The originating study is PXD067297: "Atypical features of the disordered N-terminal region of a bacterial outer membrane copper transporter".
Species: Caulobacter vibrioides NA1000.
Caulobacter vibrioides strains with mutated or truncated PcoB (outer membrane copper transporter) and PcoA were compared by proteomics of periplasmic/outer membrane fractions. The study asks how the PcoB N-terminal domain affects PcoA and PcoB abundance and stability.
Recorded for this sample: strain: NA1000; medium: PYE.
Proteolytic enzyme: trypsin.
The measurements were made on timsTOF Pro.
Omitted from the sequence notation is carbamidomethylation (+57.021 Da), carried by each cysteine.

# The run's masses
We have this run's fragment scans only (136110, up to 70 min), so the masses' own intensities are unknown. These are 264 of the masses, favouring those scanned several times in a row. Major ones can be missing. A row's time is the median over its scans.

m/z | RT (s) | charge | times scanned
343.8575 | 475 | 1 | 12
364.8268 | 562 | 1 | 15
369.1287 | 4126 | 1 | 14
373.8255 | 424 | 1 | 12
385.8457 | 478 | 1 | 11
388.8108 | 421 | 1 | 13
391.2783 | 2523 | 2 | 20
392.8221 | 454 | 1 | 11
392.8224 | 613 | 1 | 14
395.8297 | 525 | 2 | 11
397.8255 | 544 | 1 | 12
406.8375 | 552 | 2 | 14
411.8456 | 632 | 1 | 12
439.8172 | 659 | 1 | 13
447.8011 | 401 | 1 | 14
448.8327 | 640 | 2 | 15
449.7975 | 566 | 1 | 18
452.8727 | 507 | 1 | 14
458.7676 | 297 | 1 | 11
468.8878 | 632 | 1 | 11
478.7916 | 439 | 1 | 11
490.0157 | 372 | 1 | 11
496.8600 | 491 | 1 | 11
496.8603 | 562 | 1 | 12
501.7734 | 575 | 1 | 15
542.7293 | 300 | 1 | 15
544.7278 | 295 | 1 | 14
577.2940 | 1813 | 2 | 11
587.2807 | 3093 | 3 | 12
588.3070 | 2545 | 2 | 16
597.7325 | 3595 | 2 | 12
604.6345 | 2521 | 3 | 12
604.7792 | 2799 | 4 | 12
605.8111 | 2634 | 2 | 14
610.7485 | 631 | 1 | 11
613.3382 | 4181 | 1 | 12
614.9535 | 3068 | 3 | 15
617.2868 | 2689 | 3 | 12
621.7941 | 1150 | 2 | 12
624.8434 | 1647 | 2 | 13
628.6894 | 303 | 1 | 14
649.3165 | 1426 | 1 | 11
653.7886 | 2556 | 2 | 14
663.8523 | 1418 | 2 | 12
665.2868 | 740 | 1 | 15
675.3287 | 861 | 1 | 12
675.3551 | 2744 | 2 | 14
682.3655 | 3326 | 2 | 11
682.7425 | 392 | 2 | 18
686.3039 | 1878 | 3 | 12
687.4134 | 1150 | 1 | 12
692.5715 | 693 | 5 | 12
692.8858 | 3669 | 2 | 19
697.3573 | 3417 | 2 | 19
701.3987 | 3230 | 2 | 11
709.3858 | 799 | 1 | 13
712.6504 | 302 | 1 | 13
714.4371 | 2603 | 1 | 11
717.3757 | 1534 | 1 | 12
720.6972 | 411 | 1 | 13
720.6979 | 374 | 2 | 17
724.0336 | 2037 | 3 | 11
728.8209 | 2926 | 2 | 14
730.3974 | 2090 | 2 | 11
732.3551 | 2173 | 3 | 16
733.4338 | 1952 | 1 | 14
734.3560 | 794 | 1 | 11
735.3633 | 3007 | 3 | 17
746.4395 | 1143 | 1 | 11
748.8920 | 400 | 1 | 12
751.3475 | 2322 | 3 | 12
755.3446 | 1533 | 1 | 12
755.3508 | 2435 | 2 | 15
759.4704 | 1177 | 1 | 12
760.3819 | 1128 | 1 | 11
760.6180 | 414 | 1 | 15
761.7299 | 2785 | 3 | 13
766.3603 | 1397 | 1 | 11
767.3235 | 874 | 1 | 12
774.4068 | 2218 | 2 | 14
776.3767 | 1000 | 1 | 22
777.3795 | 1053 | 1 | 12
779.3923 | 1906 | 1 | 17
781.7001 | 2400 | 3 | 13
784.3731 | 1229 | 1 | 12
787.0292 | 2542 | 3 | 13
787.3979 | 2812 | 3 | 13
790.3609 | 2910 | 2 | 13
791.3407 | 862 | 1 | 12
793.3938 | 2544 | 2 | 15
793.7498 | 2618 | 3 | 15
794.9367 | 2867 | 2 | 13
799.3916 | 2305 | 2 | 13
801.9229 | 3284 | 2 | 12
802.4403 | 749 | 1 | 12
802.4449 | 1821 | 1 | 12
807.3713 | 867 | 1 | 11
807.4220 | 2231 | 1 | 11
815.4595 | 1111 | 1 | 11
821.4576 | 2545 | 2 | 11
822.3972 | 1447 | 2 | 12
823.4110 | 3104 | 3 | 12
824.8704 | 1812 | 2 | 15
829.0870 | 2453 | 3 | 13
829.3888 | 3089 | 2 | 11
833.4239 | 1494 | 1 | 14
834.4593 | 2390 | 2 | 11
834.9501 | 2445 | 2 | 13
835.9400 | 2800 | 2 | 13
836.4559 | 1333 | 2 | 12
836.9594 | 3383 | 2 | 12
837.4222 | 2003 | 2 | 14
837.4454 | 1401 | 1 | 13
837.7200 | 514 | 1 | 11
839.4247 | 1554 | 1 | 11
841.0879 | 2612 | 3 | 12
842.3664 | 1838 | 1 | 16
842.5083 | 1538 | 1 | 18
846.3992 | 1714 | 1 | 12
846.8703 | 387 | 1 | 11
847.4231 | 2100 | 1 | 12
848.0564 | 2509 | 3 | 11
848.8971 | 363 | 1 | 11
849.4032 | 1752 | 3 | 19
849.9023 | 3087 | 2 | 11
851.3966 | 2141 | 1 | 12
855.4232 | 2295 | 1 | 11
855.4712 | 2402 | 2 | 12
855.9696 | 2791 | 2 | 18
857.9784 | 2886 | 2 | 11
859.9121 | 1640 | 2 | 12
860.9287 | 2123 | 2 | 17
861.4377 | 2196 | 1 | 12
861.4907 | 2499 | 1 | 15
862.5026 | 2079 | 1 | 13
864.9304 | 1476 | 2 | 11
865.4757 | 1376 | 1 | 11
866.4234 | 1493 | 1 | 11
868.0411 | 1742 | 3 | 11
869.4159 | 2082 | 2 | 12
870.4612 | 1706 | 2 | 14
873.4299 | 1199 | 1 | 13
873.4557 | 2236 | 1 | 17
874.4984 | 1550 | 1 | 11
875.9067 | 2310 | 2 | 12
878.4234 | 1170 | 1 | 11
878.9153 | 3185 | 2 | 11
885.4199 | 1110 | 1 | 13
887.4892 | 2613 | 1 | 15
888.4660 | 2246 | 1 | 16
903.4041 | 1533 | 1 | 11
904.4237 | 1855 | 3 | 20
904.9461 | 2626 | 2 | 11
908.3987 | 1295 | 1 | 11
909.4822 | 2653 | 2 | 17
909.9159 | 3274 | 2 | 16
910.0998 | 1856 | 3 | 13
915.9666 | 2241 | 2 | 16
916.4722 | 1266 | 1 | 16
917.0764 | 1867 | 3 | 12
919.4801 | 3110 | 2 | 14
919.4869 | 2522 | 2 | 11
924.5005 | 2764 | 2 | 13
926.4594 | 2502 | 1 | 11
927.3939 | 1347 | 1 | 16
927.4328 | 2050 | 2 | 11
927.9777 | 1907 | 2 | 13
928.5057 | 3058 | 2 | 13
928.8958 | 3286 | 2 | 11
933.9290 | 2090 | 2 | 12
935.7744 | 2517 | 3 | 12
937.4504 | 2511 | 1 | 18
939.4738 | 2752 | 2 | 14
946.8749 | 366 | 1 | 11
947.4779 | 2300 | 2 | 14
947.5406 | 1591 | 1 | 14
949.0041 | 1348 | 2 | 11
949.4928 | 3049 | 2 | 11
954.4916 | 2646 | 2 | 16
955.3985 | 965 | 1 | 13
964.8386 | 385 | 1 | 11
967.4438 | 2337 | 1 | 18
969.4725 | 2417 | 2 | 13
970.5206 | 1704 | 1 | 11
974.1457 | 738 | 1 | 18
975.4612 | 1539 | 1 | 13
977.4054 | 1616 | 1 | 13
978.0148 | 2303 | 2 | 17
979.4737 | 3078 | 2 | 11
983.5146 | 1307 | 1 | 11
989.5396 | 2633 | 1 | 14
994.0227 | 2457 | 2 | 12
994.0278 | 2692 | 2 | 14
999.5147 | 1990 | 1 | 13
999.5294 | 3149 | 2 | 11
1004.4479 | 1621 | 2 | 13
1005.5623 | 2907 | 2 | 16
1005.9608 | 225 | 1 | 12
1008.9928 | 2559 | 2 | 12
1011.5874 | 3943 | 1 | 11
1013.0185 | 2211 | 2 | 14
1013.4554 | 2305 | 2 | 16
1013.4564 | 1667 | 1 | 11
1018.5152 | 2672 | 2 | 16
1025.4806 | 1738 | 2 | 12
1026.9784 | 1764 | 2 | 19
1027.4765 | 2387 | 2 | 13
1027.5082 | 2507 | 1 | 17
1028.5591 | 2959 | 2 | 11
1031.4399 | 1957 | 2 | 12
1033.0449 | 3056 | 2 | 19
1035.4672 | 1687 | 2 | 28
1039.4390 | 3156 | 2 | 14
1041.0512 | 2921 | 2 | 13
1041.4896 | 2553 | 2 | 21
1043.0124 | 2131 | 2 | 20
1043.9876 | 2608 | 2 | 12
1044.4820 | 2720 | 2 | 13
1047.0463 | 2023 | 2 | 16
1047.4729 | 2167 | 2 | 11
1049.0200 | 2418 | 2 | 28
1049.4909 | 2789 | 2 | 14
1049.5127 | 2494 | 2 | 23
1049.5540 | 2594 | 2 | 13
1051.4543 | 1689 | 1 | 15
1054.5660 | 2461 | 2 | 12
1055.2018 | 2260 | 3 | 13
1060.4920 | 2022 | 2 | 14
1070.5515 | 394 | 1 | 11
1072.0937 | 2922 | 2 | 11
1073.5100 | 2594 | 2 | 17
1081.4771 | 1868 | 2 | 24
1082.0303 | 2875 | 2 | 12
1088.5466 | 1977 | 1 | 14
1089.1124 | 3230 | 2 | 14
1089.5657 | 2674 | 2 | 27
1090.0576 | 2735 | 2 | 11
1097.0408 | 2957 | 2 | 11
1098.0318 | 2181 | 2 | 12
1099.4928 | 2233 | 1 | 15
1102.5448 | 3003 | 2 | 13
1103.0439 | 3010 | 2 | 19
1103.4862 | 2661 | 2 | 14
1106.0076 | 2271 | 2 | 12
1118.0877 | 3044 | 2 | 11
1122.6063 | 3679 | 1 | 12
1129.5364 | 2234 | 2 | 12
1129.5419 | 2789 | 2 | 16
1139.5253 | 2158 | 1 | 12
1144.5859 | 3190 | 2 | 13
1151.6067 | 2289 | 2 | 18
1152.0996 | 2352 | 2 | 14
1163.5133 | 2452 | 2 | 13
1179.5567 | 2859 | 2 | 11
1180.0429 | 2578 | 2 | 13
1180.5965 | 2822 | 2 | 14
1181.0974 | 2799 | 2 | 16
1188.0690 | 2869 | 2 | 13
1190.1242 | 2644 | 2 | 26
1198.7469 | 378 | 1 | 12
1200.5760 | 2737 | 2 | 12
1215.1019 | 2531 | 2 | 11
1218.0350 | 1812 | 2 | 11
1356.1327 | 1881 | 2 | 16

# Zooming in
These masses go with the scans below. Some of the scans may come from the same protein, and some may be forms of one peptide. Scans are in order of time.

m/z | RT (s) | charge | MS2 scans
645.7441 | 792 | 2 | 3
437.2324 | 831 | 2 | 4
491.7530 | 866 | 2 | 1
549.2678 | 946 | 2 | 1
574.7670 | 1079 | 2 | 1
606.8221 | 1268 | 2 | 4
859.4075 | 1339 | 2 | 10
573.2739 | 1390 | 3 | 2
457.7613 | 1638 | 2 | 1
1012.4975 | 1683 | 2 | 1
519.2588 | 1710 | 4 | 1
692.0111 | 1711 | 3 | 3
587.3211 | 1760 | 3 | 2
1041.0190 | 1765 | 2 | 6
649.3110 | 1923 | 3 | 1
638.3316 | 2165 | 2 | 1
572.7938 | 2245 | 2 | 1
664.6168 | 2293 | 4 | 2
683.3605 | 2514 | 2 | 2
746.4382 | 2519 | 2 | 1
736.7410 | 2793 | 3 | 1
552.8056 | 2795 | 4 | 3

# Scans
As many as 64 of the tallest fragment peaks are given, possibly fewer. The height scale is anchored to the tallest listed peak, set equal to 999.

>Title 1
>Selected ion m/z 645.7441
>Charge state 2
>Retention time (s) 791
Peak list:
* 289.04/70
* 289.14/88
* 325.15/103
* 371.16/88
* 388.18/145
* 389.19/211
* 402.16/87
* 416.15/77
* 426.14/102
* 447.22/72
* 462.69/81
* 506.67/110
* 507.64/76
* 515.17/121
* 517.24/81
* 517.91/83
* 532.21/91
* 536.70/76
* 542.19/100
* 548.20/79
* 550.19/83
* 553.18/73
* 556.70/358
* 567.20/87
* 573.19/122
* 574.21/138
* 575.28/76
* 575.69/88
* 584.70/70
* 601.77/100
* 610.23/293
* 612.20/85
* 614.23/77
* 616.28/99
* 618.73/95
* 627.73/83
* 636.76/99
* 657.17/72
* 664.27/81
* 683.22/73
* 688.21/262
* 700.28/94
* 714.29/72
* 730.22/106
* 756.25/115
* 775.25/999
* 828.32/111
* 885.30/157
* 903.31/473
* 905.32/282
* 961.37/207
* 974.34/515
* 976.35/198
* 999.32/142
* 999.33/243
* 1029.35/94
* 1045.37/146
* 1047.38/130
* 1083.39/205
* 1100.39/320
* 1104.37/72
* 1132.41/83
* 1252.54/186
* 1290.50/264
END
What each peak is: y6 at 573.19 | y7 +D at 688.21 | y8 +S at 775.25 | y9 +Q at 903.31 | y10 +A at 974.34 | y11 +A at 1045.37 | y12 +S at 1132.41 | b5 at 388.18 | b11 at 999.33 | b12 +T at 1100.39 | y9-H2O at 885.30 | int AQSD at 402.16
First choice: ASSAAQSDAGDTTA and a potassium ion in place of a proton (+37.956 Da), position not fixed by the fragments
Certainty: good
Source protein: Large ribosomal subunit protein bL25 (rplY, B8GZU9)

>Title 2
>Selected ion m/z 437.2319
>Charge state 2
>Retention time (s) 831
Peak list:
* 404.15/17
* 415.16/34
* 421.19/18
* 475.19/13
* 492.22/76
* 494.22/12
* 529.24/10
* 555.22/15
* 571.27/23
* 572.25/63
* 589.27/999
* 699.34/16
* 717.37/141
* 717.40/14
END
What each peak is: y3 +MDR at 421.19 | y4 +A at 492.22 | y5 +P at 589.27 | y6 +K at 717.37 | b7 at 699.34 | y3-NH3 at 404.15 | y4-NH3 at 475.19 | y5-H2O at 571.27 | y5-NH3 at 572.25 | int PAMD at 415.16
First choice: GVKPAMDR
Certainty: firm
Source protein: Large ribosomal subunit protein bL25 (rplY, B8GZU9)

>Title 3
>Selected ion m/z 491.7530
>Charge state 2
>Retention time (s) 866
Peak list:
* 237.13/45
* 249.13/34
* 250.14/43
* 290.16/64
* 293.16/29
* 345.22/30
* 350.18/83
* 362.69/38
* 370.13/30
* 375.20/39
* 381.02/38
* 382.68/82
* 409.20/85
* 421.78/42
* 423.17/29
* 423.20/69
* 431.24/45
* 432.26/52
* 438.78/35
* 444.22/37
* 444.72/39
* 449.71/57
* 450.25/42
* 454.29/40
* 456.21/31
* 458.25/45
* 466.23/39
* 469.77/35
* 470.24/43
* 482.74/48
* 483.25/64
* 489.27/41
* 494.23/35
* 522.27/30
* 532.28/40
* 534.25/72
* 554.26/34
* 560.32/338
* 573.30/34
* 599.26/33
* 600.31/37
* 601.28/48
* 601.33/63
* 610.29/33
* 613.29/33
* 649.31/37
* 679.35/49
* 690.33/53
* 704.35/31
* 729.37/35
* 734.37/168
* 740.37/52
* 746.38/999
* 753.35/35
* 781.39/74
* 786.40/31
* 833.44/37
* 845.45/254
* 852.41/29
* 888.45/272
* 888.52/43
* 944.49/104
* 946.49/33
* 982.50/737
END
What each peak is: y3 +GLR at 345.22 | y4 +S at 432.26 | y5 +G at 489.27 | y6 +A at 560.32 | y8 +AD at 746.38 | y9 +V at 845.45 | b2 +HV at 237.13 | b4 +AD at 423.20 | b5 +A at 494.23 | b3-H2O at 290.16 | prec-H2O²⁺ at 482.74 | prec-NH3²⁺ at 483.25 | prec at 982.50
First choice: HVADAGSGLR
Certainty: firm
Source protein: Methyltransferase (CCNA_01415, A0A0H3C813)

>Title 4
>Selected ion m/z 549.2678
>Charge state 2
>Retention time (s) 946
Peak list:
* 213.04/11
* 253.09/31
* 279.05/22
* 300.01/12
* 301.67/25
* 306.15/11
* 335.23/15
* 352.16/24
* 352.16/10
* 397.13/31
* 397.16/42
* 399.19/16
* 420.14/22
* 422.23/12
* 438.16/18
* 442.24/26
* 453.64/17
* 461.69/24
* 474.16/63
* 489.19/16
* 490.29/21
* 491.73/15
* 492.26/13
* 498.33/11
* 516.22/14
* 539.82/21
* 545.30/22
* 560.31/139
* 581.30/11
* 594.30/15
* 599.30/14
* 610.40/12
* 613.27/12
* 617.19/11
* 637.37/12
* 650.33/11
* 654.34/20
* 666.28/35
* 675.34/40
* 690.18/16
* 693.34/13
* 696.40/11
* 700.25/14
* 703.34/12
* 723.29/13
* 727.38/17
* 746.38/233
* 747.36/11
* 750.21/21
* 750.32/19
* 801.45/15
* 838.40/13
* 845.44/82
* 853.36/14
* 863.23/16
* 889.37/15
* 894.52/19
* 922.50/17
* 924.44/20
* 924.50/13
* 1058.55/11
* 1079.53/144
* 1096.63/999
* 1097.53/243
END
Relative to scan 3, this peptide measures about 115.03 Da heavier. The peaks in common include scan 3's y6, y8 and y9. Moved by the same mass: scan 3's b2 to 352.16 (b3 here).
What each peak is: y6 at 560.31 | y7 +D at 675.34 | y8 +A at 746.38 | y9 +V at 845.44 | b3 +DHV at 352.16 | b7 at 666.28 | prec at 1097.53
First choice: DHVADAGSGLR
Certainty: firm
Source protein: Methyltransferase (CCNA_01415, A0A0H3C813)

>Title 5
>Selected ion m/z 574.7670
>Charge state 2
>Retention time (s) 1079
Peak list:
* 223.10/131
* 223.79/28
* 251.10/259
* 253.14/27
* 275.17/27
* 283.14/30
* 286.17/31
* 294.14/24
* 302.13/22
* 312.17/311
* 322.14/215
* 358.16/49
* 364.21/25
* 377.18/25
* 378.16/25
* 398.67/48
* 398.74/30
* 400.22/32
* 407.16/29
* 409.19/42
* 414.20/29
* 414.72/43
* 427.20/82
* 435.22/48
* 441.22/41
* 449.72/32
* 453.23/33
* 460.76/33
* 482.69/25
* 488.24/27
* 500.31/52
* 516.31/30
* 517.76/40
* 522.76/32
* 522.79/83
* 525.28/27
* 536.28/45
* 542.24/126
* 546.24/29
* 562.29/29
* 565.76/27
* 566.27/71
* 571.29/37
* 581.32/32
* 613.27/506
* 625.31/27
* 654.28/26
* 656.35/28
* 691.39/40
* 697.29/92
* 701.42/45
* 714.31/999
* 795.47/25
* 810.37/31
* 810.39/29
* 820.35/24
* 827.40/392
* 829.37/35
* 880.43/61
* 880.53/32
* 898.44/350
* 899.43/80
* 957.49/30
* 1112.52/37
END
What each peak is: y2 +HR at 312.17 | y3 +D at 427.20 | y4 +D at 542.24 | y5 +A at 613.27 | y6 +T at 714.31 | y7 +L at 827.40 | y7²⁺ at 414.20 | y8 +A at 898.44 | y8²⁺ at 449.72 | b2 +SY at 251.10 | b3 +A at 322.14 | b4 +L at 435.22 | b5 +T at 536.28 | y3-H2O at 409.19 | y6-NH3 at 697.29 | y7-NH3 at 810.37 | y8-H2O at 880.43 | y8-NH3²⁺ at 441.22 | a2 at 223.10 | a3 at 294.14 | prec-H2O²⁺ at 565.76 | prec-NH3²⁺ at 566.27
First choice: SYALTADDHR
Certainty: firm
Source protein: SpsG-related polysaccharide biosynthesis protein (flmD, A0A0H3CDI2)

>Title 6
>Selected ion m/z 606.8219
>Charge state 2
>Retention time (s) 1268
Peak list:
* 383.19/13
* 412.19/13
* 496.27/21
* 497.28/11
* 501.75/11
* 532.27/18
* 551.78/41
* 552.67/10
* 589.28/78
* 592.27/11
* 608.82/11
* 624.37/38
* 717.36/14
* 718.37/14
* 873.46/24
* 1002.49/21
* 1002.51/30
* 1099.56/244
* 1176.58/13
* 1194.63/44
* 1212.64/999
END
What each peak is: y5 at 589.28 | y6 +K at 717.36 | y8 +GV at 873.46 | y9 +E at 1002.51 | y9²⁺ at 501.75 | y10 +P at 1099.56 | b5 at 496.27 | b6 +K at 624.37 | prec at 1212.64 | int PEGV at 383.19
First choice: LPEGVKPAMDR
Certainty: firm
Source protein: Large ribosomal subunit protein bL25 (rplY, B8GZU9)

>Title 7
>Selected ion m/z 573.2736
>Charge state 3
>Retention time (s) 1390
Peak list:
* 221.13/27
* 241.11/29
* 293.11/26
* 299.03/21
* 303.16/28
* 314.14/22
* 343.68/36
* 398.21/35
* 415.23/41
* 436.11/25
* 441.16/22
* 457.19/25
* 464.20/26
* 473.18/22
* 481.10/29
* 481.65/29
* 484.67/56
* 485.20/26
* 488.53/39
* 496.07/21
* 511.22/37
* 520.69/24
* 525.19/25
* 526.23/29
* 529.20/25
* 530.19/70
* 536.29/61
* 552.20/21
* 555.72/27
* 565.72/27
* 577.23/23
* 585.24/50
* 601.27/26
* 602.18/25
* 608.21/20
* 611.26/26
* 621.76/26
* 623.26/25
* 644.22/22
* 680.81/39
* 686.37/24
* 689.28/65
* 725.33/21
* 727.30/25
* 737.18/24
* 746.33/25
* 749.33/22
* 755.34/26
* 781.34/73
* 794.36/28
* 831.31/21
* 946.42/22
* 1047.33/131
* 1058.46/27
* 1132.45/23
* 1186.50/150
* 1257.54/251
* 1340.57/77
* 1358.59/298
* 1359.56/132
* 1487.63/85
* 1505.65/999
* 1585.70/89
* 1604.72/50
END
What each peak is: y3 +HNK at 398.21 | y6 +HDM at 781.34 | y9 +QNY at 1186.50 | y10 +A at 1257.54 | y11 +T at 1358.59 | y12 +F at 1505.65 | y13 +V at 1604.72 | y9-NH3²⁺ at 585.24 | y11-H2O at 1340.57 | y13-NH3²⁺ at 794.36 | int NYHD at 530.19
First choice: LVFTAQNYHDMHNK
Certainty: firm
Source protein: Methyltransferase (CCNA_01415, A0A0H3C813)

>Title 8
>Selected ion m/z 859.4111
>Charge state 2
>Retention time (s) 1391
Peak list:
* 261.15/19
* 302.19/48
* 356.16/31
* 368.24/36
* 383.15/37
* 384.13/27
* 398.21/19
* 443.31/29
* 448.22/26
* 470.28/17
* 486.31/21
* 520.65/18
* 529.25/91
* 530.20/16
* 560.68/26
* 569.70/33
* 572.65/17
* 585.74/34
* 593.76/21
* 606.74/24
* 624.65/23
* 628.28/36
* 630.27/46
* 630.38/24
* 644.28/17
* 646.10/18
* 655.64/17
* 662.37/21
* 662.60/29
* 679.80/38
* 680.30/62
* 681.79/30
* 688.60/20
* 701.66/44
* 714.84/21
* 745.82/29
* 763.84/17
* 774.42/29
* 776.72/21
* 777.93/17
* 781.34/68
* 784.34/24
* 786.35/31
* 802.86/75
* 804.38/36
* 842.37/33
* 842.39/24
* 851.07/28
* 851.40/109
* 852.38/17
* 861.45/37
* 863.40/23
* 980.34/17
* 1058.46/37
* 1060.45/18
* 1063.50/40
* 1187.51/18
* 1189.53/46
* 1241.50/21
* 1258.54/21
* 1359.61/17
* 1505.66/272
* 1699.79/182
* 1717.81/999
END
Same neutral mass as scan 7, at another charge and at about the same time. The peaks in common include that scan's y3, y6 and y12.
What each peak is: y2 +NK at 261.15 | y3 +H at 398.21 | y4 +M at 529.25 | y5 +D at 644.28 | y6 +H at 781.34 | y8 +NY at 1058.46 | y9²⁺ +Q at 593.76 | y11²⁺ +TA at 679.80 | y12 +F at 1505.66 | y13²⁺ +V at 802.86 | b7 at 774.42 | b13²⁺ at 786.35 | prec at 1717.81 | int MHN at 383.15 | int FTAQ at 448.22 | int NYHD at 530.20 | y11²⁺ iso1 at 680.30
First choice: LVFTAQNYHDMHNK
Certainty: firm
Source protein: Methyltransferase (CCNA_01415, A0A0H3C813)

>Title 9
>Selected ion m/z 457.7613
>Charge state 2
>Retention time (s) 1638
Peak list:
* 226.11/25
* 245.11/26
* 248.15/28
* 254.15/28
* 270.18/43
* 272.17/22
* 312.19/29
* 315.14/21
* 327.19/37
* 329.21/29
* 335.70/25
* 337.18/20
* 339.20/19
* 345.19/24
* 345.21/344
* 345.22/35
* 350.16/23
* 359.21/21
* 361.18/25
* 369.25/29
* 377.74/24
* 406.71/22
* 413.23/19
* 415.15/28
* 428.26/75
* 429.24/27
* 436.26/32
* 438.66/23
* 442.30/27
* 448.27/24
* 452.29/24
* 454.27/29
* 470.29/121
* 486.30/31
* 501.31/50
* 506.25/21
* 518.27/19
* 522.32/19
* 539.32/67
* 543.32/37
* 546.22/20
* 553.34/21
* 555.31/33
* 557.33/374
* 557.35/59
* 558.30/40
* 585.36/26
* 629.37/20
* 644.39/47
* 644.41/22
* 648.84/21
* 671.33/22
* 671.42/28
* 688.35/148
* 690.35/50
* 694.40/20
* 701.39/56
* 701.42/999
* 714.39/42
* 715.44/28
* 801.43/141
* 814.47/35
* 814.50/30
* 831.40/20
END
What each peak is: y2 +PE at 245.11 | y4 +KL at 486.30 | y5 +V at 585.36 | y7 +SE at 801.43 | b4 at 429.24 | b5 +K at 557.33 | b5-H2O at 539.32
First choice: ISEVKLPE
Certainty: good
Source protein: Large ribosomal subunit protein bL25 (rplY, B8GZU9)

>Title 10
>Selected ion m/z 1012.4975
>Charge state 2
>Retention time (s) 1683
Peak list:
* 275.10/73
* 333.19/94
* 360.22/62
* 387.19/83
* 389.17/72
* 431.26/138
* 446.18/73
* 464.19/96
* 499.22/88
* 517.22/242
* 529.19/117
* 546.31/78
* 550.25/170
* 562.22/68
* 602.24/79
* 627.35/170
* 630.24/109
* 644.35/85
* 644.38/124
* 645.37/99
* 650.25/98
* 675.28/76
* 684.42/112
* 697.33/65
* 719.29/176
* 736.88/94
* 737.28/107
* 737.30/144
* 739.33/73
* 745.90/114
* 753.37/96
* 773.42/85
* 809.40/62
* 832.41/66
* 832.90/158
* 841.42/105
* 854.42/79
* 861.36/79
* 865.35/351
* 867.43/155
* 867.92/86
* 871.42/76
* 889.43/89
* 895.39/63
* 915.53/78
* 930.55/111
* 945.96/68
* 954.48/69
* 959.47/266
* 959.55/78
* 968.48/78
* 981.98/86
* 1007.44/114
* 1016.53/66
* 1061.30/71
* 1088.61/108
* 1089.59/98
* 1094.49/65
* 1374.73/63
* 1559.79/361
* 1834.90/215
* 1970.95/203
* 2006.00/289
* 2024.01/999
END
What each peak is: y5 at 464.19 | y7 +DA at 650.25 | y8 +S at 737.30 | y9 +Q at 865.35 | y11 +AA at 1007.44 | y18²⁺ at 832.90 | y19²⁺ +I at 889.43 | b3 +FVI at 360.22 | b4 +A at 431.26 | b6 +NV at 644.38 | b9 +KAS at 930.55 | b11 +SA at 1088.61 | b13²⁺ +AQ at 644.35 | b14 +S at 1374.73 | b17²⁺ +DAG at 809.40 | y4-H2O at 389.17 | y5-H2O at 446.18 | y6-H2O at 517.22 | y8-H2O at 719.29 | b6-NH3 at 627.35 | b15-NH3²⁺ at 736.88 | b20-NH3²⁺ at 959.47 | prec at 2024.01
First choice: FVIANVKASSAAQSDAGDTTA
Certainty: firm
Source protein: Large ribosomal subunit protein bL25 (rplY, B8GZU9)

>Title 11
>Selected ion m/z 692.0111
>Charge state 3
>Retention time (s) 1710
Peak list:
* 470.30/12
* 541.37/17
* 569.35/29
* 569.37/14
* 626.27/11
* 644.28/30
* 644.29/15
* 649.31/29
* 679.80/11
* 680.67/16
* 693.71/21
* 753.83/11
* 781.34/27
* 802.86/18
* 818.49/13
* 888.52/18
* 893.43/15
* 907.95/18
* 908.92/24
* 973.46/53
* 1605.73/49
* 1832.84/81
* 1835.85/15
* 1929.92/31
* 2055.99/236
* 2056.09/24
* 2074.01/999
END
Relative to scan 8, this peptide measures about 356.20 Da heavier. Recurring here: scan 8's y5, y6, y11²⁺ and y13²⁺.
What each peak is: y5 at 644.28 | y6 +H at 781.34 | y11²⁺ at 679.80 | y13²⁺ +VF at 802.86 | y15 +DL at 1832.84 | y16²⁺ +L at 973.46 | y16³⁺ at 649.31 | b4 at 470.30 | b8 at 888.52 | y5-H2O at 626.27 | prec at 2074.01
First choice: KLDLVFTAQNYHDMHNK
Certainty: firm
Source protein: Methyltransferase (CCNA_01415, A0A0H3C813)

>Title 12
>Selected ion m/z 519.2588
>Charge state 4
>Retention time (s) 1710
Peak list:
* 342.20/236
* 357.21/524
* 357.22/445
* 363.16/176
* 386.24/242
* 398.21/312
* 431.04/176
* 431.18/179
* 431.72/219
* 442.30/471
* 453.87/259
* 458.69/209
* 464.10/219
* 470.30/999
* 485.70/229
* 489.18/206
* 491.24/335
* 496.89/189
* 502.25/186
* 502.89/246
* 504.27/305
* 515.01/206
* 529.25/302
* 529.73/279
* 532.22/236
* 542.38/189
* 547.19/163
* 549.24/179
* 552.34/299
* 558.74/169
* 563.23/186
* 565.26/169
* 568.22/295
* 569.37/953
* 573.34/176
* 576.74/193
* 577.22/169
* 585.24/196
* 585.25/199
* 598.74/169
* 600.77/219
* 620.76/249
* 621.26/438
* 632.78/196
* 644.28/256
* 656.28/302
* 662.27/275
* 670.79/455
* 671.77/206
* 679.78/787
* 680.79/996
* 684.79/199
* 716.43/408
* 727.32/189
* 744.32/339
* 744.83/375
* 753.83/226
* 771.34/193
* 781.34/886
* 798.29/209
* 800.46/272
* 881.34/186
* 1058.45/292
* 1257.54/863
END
Same neutral mass as scan 11, in a different charge state and at about the same time. Shared peaks include that scan's b4, y5 and y6.
What each peak is: y4 at 529.25 | y5 +D at 644.28 | y6 +H at 781.34 | y8 +NY at 1058.45 | y8²⁺ at 529.73 | y10 +AQ at 1257.54 | b3 +KLD at 357.22 | b4 +L at 470.30 | b5 +V at 569.37 | b6 +F at 716.43 | y9-NH3²⁺ at 585.24 | y10-NH3²⁺ at 620.76 | y11-H2O²⁺ at 670.79 | y12-H2O²⁺ at 744.32 | y12-NH3²⁺ at 744.83 | b5-NH3 at 552.34 | b7-NH3 at 800.46 | a4 at 442.30 | prec-NH3⁴⁺ at 515.01 | int YHDM at 547.19
First choice: KLDLVFTAQNYHDMHNK
Certainty: firm
Source protein: Methyltransferase (CCNA_01415, A0A0H3C813)

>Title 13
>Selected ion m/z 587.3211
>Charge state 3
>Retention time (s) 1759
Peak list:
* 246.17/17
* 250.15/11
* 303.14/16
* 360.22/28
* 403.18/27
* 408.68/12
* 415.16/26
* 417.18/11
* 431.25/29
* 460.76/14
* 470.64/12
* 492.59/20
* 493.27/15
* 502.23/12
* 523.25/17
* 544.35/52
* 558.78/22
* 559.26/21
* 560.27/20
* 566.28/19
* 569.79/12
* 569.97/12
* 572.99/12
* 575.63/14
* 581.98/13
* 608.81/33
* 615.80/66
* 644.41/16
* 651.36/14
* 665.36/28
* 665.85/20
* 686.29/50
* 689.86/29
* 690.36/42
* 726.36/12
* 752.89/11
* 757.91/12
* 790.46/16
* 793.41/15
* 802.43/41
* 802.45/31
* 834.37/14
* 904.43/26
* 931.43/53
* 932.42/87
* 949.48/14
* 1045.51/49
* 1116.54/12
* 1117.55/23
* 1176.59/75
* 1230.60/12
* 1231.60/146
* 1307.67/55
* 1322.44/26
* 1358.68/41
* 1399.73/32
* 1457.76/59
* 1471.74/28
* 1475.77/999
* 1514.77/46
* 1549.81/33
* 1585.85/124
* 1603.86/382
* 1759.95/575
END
Against scan 2, the neutral mass is about 886.49 Da heavier. Shifted by that mass: that scan's y3 to 1307.67 (y11 here), y5 to 1475.77 (y13 here), y6 to 1603.86 (y14 here).
What each peak is: y3 +NVK at 360.22 | y4 +A at 431.25 | y5 +I at 544.35 | y11 at 1307.67 | y12²⁺ +A at 689.86 | y13 +P at 1475.77 | y13³⁺ at 492.59 | y14 +K at 1603.86 | y14²⁺ at 802.43 | b10 at 1117.55 | b11²⁺ +V at 608.81 | b12²⁺ +I at 665.36 | b14 +AN at 1514.77 | y13-H2O at 1457.76 | y14-H2O at 1585.85 | prec at 1759.95 | int PAMD at 415.16 | int PAMDRD at 686.29 | y12²⁺ iso1 at 690.36
First choice: GVKPAMDRDFVIANVK
Certainty: firm
Source protein: Large ribosomal subunit protein bL25 (rplY, B8GZU9)

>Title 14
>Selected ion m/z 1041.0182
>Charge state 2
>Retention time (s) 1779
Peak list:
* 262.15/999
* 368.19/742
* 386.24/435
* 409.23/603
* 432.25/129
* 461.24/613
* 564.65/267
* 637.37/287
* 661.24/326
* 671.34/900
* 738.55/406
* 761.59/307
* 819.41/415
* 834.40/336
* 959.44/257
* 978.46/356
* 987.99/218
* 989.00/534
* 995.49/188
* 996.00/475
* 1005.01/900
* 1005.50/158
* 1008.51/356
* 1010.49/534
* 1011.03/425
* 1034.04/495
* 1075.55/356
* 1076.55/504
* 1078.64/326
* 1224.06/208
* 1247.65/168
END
What each peak is: y2 +SR at 262.15 | y5 +AAG at 461.24 | b9 at 834.40 | b13 at 1247.65
First choice: GGDSFAVLSRSLGAQSSAAGSR
Certainty: tentative
Source protein: Type I secretion protein CdzB, adaptor (cdzB, A0A0H3C5E3), if the peptide is right

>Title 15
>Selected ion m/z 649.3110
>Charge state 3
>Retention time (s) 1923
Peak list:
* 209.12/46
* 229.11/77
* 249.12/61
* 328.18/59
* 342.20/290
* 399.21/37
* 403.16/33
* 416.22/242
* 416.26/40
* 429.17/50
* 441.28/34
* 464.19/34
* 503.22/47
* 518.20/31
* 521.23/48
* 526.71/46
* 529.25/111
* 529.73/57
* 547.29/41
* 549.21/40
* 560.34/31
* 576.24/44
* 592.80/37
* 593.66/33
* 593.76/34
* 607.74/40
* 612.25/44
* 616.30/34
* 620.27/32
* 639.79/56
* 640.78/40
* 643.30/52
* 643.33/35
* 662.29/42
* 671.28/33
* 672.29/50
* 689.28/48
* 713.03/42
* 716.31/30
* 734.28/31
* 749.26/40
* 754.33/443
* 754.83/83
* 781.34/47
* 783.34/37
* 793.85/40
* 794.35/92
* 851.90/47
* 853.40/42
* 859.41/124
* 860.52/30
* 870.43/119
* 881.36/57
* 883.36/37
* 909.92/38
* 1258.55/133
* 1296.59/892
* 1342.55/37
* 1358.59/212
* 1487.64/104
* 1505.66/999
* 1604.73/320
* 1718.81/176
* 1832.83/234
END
Against scan 12, the neutral mass is about 128.09 Da lighter. Shared peaks include that scan's y4, y6 and y8²⁺. Moved by the same mass: that scan's b4 to 342.20 (b3 here), b5 to 441.28 (b4 here).
What each peak is: y4 at 529.25 | y6 +HD at 781.34 | y8²⁺ +NY at 529.73 | y9²⁺ +Q at 593.76 | y11 +TA at 1358.59 | y12 +F at 1505.66 | y13 +V at 1604.73 | y14²⁺ +L at 859.41 | y15 +D at 1832.83 | b3 +LDL at 342.20 | b4 +V at 441.28 | y7-NH3²⁺ at 464.19 | y10-H2O²⁺ at 620.27 | y11-NH3²⁺ at 671.28 | y12-H2O at 1487.64 | y13-H2O²⁺ at 793.85 | y13-NH3²⁺ at 794.35 | prec-H2O³⁺ at 643.30 | int FT at 249.12 | int DLV at 328.18
First choice: LDLVFTAQNYHDMHNK
Certainty: firm
Source protein: Methyltransferase (CCNA_01415, A0A0H3C813)

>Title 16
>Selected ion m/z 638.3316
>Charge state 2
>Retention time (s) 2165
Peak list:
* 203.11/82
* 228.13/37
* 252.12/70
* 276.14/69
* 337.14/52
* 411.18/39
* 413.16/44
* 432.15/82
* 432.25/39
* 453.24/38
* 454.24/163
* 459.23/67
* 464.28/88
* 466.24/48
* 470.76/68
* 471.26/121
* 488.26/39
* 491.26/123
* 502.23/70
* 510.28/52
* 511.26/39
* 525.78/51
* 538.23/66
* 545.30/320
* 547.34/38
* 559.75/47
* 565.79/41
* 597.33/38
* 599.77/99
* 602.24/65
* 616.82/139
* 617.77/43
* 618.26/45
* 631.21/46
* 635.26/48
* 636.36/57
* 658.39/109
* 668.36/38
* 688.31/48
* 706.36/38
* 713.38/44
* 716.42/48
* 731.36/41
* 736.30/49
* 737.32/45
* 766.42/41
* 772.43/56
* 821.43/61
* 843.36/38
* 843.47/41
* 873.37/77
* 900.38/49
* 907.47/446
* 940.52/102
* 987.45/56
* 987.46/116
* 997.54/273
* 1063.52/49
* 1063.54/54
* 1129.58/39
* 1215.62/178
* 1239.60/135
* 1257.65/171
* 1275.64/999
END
What each peak is: y5 at 545.30 | y6 +L at 658.39 | y7 +N at 772.43 | y8 +A at 843.47 | y9 +P at 940.52 | y9²⁺ at 470.76 | y10 +G at 997.54 | b6 at 618.26 | b7 +L at 731.36 | prec at 1275.64
First choice: FMGPANLGVVN(+0.98)R
Certainty: good
Source protein: Methyltransferase (CCNA_01415, A0A0H3C813)

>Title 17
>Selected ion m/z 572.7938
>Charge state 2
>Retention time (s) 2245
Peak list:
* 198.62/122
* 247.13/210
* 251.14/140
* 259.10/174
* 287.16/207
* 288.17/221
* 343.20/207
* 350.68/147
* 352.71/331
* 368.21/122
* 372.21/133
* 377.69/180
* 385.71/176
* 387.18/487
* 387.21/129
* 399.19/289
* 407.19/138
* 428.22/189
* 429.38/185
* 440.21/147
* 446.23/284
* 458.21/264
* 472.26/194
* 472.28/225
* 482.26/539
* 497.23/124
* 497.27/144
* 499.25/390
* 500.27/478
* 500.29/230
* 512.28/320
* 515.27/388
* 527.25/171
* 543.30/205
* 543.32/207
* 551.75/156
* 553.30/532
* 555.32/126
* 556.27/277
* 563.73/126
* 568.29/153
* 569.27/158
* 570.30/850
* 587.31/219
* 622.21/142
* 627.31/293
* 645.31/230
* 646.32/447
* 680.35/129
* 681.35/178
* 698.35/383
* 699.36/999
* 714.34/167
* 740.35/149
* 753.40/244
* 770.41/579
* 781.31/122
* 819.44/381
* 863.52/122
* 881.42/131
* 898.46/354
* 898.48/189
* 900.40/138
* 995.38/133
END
What each peak is: y2 +LD at 247.13 | y4 +AQ at 446.23 | y6 +AQ at 645.31 | b4 at 387.18 | b5 +I at 500.27 | b7 +AQ at 699.36 | b8 +A at 770.41 | b9 +Q at 898.46 | y4-H2O at 428.22 | y5-H2O at 556.27 | y6-H2O at 627.31 | b5-H2O at 482.26 | b6-H2O at 553.30 | b7-H2O at 681.35 | b9-NH3 at 881.42 | a5 at 472.28
First choice: SLADIAQAQLD
Certainty: firm
Source protein: NTF2 superfamily protein (CCNA_02028, A0A0H3C8T1)

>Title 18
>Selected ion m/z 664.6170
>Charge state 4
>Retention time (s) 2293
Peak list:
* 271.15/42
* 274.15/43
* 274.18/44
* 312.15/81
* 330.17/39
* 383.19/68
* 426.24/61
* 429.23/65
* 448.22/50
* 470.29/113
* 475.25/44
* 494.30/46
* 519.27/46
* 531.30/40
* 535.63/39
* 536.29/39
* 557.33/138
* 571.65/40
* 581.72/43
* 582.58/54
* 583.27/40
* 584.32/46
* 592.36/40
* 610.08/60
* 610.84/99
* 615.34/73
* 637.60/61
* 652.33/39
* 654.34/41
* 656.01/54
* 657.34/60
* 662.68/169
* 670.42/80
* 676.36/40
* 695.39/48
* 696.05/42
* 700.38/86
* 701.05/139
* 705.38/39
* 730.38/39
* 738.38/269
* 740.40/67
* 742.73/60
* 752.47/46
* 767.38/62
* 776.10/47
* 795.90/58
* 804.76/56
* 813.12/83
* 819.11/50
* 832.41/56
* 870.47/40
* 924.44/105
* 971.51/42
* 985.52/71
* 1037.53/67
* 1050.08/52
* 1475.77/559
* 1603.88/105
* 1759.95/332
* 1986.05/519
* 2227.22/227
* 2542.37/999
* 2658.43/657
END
Relative to scan 9, the neutral mass is about 1740.93 Da heavier. The peaks in common include scan 9's b4 and b5. Moved by the same mass: that scan's y2 to 1986.05 (y18 here), y4 to 2227.22 (y20 here), y7 to 2542.37 (y23 here).
What each peak is: y9²⁺ at 531.30 | y11²⁺ +MD at 654.34 | y13 +PA at 1475.77 | y13²⁺ at 738.38 | y14 +K at 1603.88 | y16 +GV at 1759.95 | y18 +PE at 1986.05 | y18³⁺ at 662.68 | y19²⁺ +L at 1050.08 | y19³⁺ at 700.38 | y20 +K at 2227.22 | y21³⁺ +V at 776.10 | y22³⁺ +E at 819.11 | y23 +S at 2542.37 | b3 +ISE at 330.17 | b4 +V at 429.23 | b5 +K at 557.33 | b6 +L at 670.42 | b16³⁺ at 584.32 | b3-H2O at 312.15 | int PEGV at 383.19 | int EVKL at 470.29 | int DFVI at 475.25
First choice: ISEVKLPEGVKPAMDRDFVIANVK
Certainty: firm
Source protein: Large ribosomal subunit protein bL25 (rplY, B8GZU9)

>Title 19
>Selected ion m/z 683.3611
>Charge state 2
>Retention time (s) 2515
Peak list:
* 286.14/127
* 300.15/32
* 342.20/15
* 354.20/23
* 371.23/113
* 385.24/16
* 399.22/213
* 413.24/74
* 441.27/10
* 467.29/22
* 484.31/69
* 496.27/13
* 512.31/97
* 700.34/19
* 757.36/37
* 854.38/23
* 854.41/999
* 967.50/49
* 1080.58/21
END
What each peak is: y6 at 700.34 | y7 +G at 757.36 | y8 +P at 854.41 | y9 +I at 967.50 | y10 +L at 1080.58 | b3 +VAD at 286.14 | b4 +L at 399.22 | b5 +I at 512.31 | a4 at 371.23 | a5 at 484.31 | int ADL at 300.15 | int DLI at 342.20 | int ADLI at 413.24
First choice: VADLIPGGGYFTR
Certainty: good
Source protein: Methyltransferase (CCNA_01415, A0A0H3C813)

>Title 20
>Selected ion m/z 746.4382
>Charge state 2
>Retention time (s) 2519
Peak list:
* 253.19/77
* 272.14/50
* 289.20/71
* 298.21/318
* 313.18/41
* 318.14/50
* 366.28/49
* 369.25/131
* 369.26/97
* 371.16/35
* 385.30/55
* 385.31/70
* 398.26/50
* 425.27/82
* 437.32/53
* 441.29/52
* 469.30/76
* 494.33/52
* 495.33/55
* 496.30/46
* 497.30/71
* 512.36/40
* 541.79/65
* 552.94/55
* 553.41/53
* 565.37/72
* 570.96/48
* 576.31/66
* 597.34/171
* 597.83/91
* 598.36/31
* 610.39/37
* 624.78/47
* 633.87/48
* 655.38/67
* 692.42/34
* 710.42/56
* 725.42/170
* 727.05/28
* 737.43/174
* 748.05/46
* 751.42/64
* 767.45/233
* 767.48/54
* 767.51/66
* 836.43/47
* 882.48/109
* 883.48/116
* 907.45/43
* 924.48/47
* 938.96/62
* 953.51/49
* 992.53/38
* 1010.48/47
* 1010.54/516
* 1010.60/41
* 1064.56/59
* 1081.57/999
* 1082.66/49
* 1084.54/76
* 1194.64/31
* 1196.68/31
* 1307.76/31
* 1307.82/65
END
What each peak is: y3 +HLR at 425.27 | y4 +A at 496.30 | y5 +T at 597.34 | y6 +I at 710.42 | y7 +G at 767.45 | y8 +D at 882.48 | y9 +A at 953.51 | y10 +G at 1010.54 | y11 +A at 1081.57 | y12 +I at 1194.64 | y12²⁺ at 597.83 | y13 +L at 1307.76 | b3 +LAL at 298.21 | b7 at 610.39 | b8 +D at 725.42 | y6-H2O at 692.42 | y10-H2O at 992.53 | y11-NH3 at 1064.56 | prec-H2O²⁺ at 737.43 | int ALIA at 369.25 | y8 iso1 at 883.48
First choice: LALIAGADGITAHLR
Certainty: firm
Source protein: Pyridoxine 5'-phosphate synthase (pdxJ, B8H623)

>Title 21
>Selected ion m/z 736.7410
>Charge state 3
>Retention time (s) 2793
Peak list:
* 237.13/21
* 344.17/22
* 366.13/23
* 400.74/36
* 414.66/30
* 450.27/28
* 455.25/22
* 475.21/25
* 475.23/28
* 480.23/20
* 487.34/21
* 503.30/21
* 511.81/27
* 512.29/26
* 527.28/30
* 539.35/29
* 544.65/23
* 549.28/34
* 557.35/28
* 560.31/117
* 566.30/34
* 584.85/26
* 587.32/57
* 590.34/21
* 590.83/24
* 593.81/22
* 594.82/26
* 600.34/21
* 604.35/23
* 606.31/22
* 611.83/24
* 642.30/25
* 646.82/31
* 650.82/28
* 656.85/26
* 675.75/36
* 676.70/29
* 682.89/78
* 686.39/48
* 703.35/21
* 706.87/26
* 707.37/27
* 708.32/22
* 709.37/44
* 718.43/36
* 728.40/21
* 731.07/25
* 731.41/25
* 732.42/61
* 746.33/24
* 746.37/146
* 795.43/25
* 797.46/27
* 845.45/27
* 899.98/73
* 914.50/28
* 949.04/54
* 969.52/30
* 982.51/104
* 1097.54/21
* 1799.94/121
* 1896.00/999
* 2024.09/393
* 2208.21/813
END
Against scan 4, this peptide measures about 1110.68 Da heavier. Shared peaks include scan 4's y6, y8 and y9.
What each peak is: y6 at 560.31 | y8 +AD at 746.37 | y9 +V at 845.45 | y10 +H at 982.51 | y11 +D at 1097.54 | y11²⁺ at 549.28 | y18²⁺ at 899.98 | y19 +P at 1896.00 | y20 +K at 2024.09 | b9²⁺ at 450.27 | y13-NH3²⁺ at 646.82 | prec-NH3³⁺ at 731.07 | prec at 2208.21 | int HV at 237.13 | int PGGVYL at 587.32
First choice: ALKPGGVYLVLDHVADAGSGLR
Certainty: good
Source protein: Methyltransferase (CCNA_01415, A0A0H3C813)

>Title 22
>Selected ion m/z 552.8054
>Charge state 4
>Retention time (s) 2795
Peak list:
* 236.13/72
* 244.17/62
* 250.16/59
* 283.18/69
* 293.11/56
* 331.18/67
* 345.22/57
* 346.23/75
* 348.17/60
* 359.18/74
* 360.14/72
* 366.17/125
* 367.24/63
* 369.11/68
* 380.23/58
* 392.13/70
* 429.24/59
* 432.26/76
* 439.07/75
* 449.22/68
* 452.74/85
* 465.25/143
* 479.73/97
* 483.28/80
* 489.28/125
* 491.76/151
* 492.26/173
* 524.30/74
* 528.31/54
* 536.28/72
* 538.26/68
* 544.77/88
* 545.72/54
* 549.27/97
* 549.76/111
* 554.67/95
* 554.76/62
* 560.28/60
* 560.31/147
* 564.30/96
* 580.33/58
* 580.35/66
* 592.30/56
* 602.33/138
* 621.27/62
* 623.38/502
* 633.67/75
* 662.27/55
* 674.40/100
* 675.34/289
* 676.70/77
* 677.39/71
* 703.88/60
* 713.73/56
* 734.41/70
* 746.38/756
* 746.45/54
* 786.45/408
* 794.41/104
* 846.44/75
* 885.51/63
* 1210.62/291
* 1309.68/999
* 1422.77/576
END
Same neutral mass as scan 21, at another charge and at about the same time. The peaks in common include that scan's y6, y8 and y11²⁺.
What each peak is: y3 +GLR at 345.22 | y4 +S at 432.26 | y5 +G at 489.28 | y6 +A at 560.31 | y7 +D at 675.34 | y8 +A at 746.38 | y10²⁺ +HV at 491.76 | y11²⁺ +D at 549.27 | y12 +L at 1210.62 | y13 +V at 1309.68 | y14 +L at 1422.77 | b7 at 623.38 | b8 +Y at 786.45 | y5-H2O²⁺ at 236.13 | int KPG at 283.18 | int LDH at 366.17 | y10²⁺ iso1 at 492.26 | y11²⁺ iso1 at 549.76
First choice: ALKPGGVYLVLDHVADAGSGLR
Certainty: firm
Source protein: Methyltransferase (CCNA_01415, A0A0H3C813)

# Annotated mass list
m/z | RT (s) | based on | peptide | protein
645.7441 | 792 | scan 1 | ASSAAQSDAGDTTA, carrying a potassium ion in place of a proton (+37.956 Da) at an undetermined site | rplY
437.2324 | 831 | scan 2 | GVKPAMDR | rplY
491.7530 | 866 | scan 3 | HVADAGSGLR | Methyltransferase (A0A0H3C813)
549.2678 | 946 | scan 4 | DHVADAGSGLR | Methyltransferase (A0A0H3C813)
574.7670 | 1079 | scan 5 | SYALTADDHR | flmD
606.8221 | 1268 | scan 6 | LPEGVKPAMDR | rplY
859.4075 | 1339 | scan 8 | LVFTAQNYHDMHNK | Methyltransferase (A0A0H3C813)
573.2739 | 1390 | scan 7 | LVFTAQNYHDMHNK | Methyltransferase (A0A0H3C813)
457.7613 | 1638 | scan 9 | ISEVKLPE | rplY
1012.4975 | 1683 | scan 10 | FVIANVKASSAAQSDAGDTTA | rplY
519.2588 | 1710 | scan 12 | KLDLVFTAQNYHDMHNK | Methyltransferase (A0A0H3C813)
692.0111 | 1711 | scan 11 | KLDLVFTAQNYHDMHNK | Methyltransferase (A0A0H3C813)
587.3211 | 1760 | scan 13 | GVKPAMDRDFVIANVK | rplY
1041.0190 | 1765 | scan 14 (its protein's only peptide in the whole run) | GGDSFAVLSRSLGAQSSAAGSR (uncertain) | cdzB, if the peptide is right (rests on one peptide)
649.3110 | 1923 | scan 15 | LDLVFTAQNYHDMHNK | Methyltransferase (A0A0H3C813)
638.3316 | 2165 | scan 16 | FMGPANLGVVN(+0.98)R | Methyltransferase (A0A0H3C813)
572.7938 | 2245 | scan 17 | SLADIAQAQLD | NTF2 superfamily protein (A0A0H3C8T1)
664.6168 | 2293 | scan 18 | ISEVKLPEGVKPAMDRDFVIANVK | rplY
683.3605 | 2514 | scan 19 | VADLIPGGGYFTR | Methyltransferase (A0A0H3C813)
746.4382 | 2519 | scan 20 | LALIAGADGITAHLR | pdxJ
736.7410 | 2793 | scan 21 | ALKPGGVYLVLDHVADAGSGLR | Methyltransferase (A0A0H3C813)
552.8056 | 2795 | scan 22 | ALKPGGVYLVLDHVADAGSGLR | Methyltransferase (A0A0H3C813)

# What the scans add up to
- Scans 1, 2, 6, 9, 10, 13 and 18: 7 peptides of Large ribosomal subunit protein bL25 (rplY, B8GZU9). These scans cover residues 160-197 of its 197 residues.
- Scans 3, 4, 7, 8, 11, 12, 15, 16, 19, 21 and 22: 8 peptides of Methyltransferase (CCNA_01415, A0A0H3C813). These scans cover residues 79-91, 148-176 and 181-202 of its 265 residues.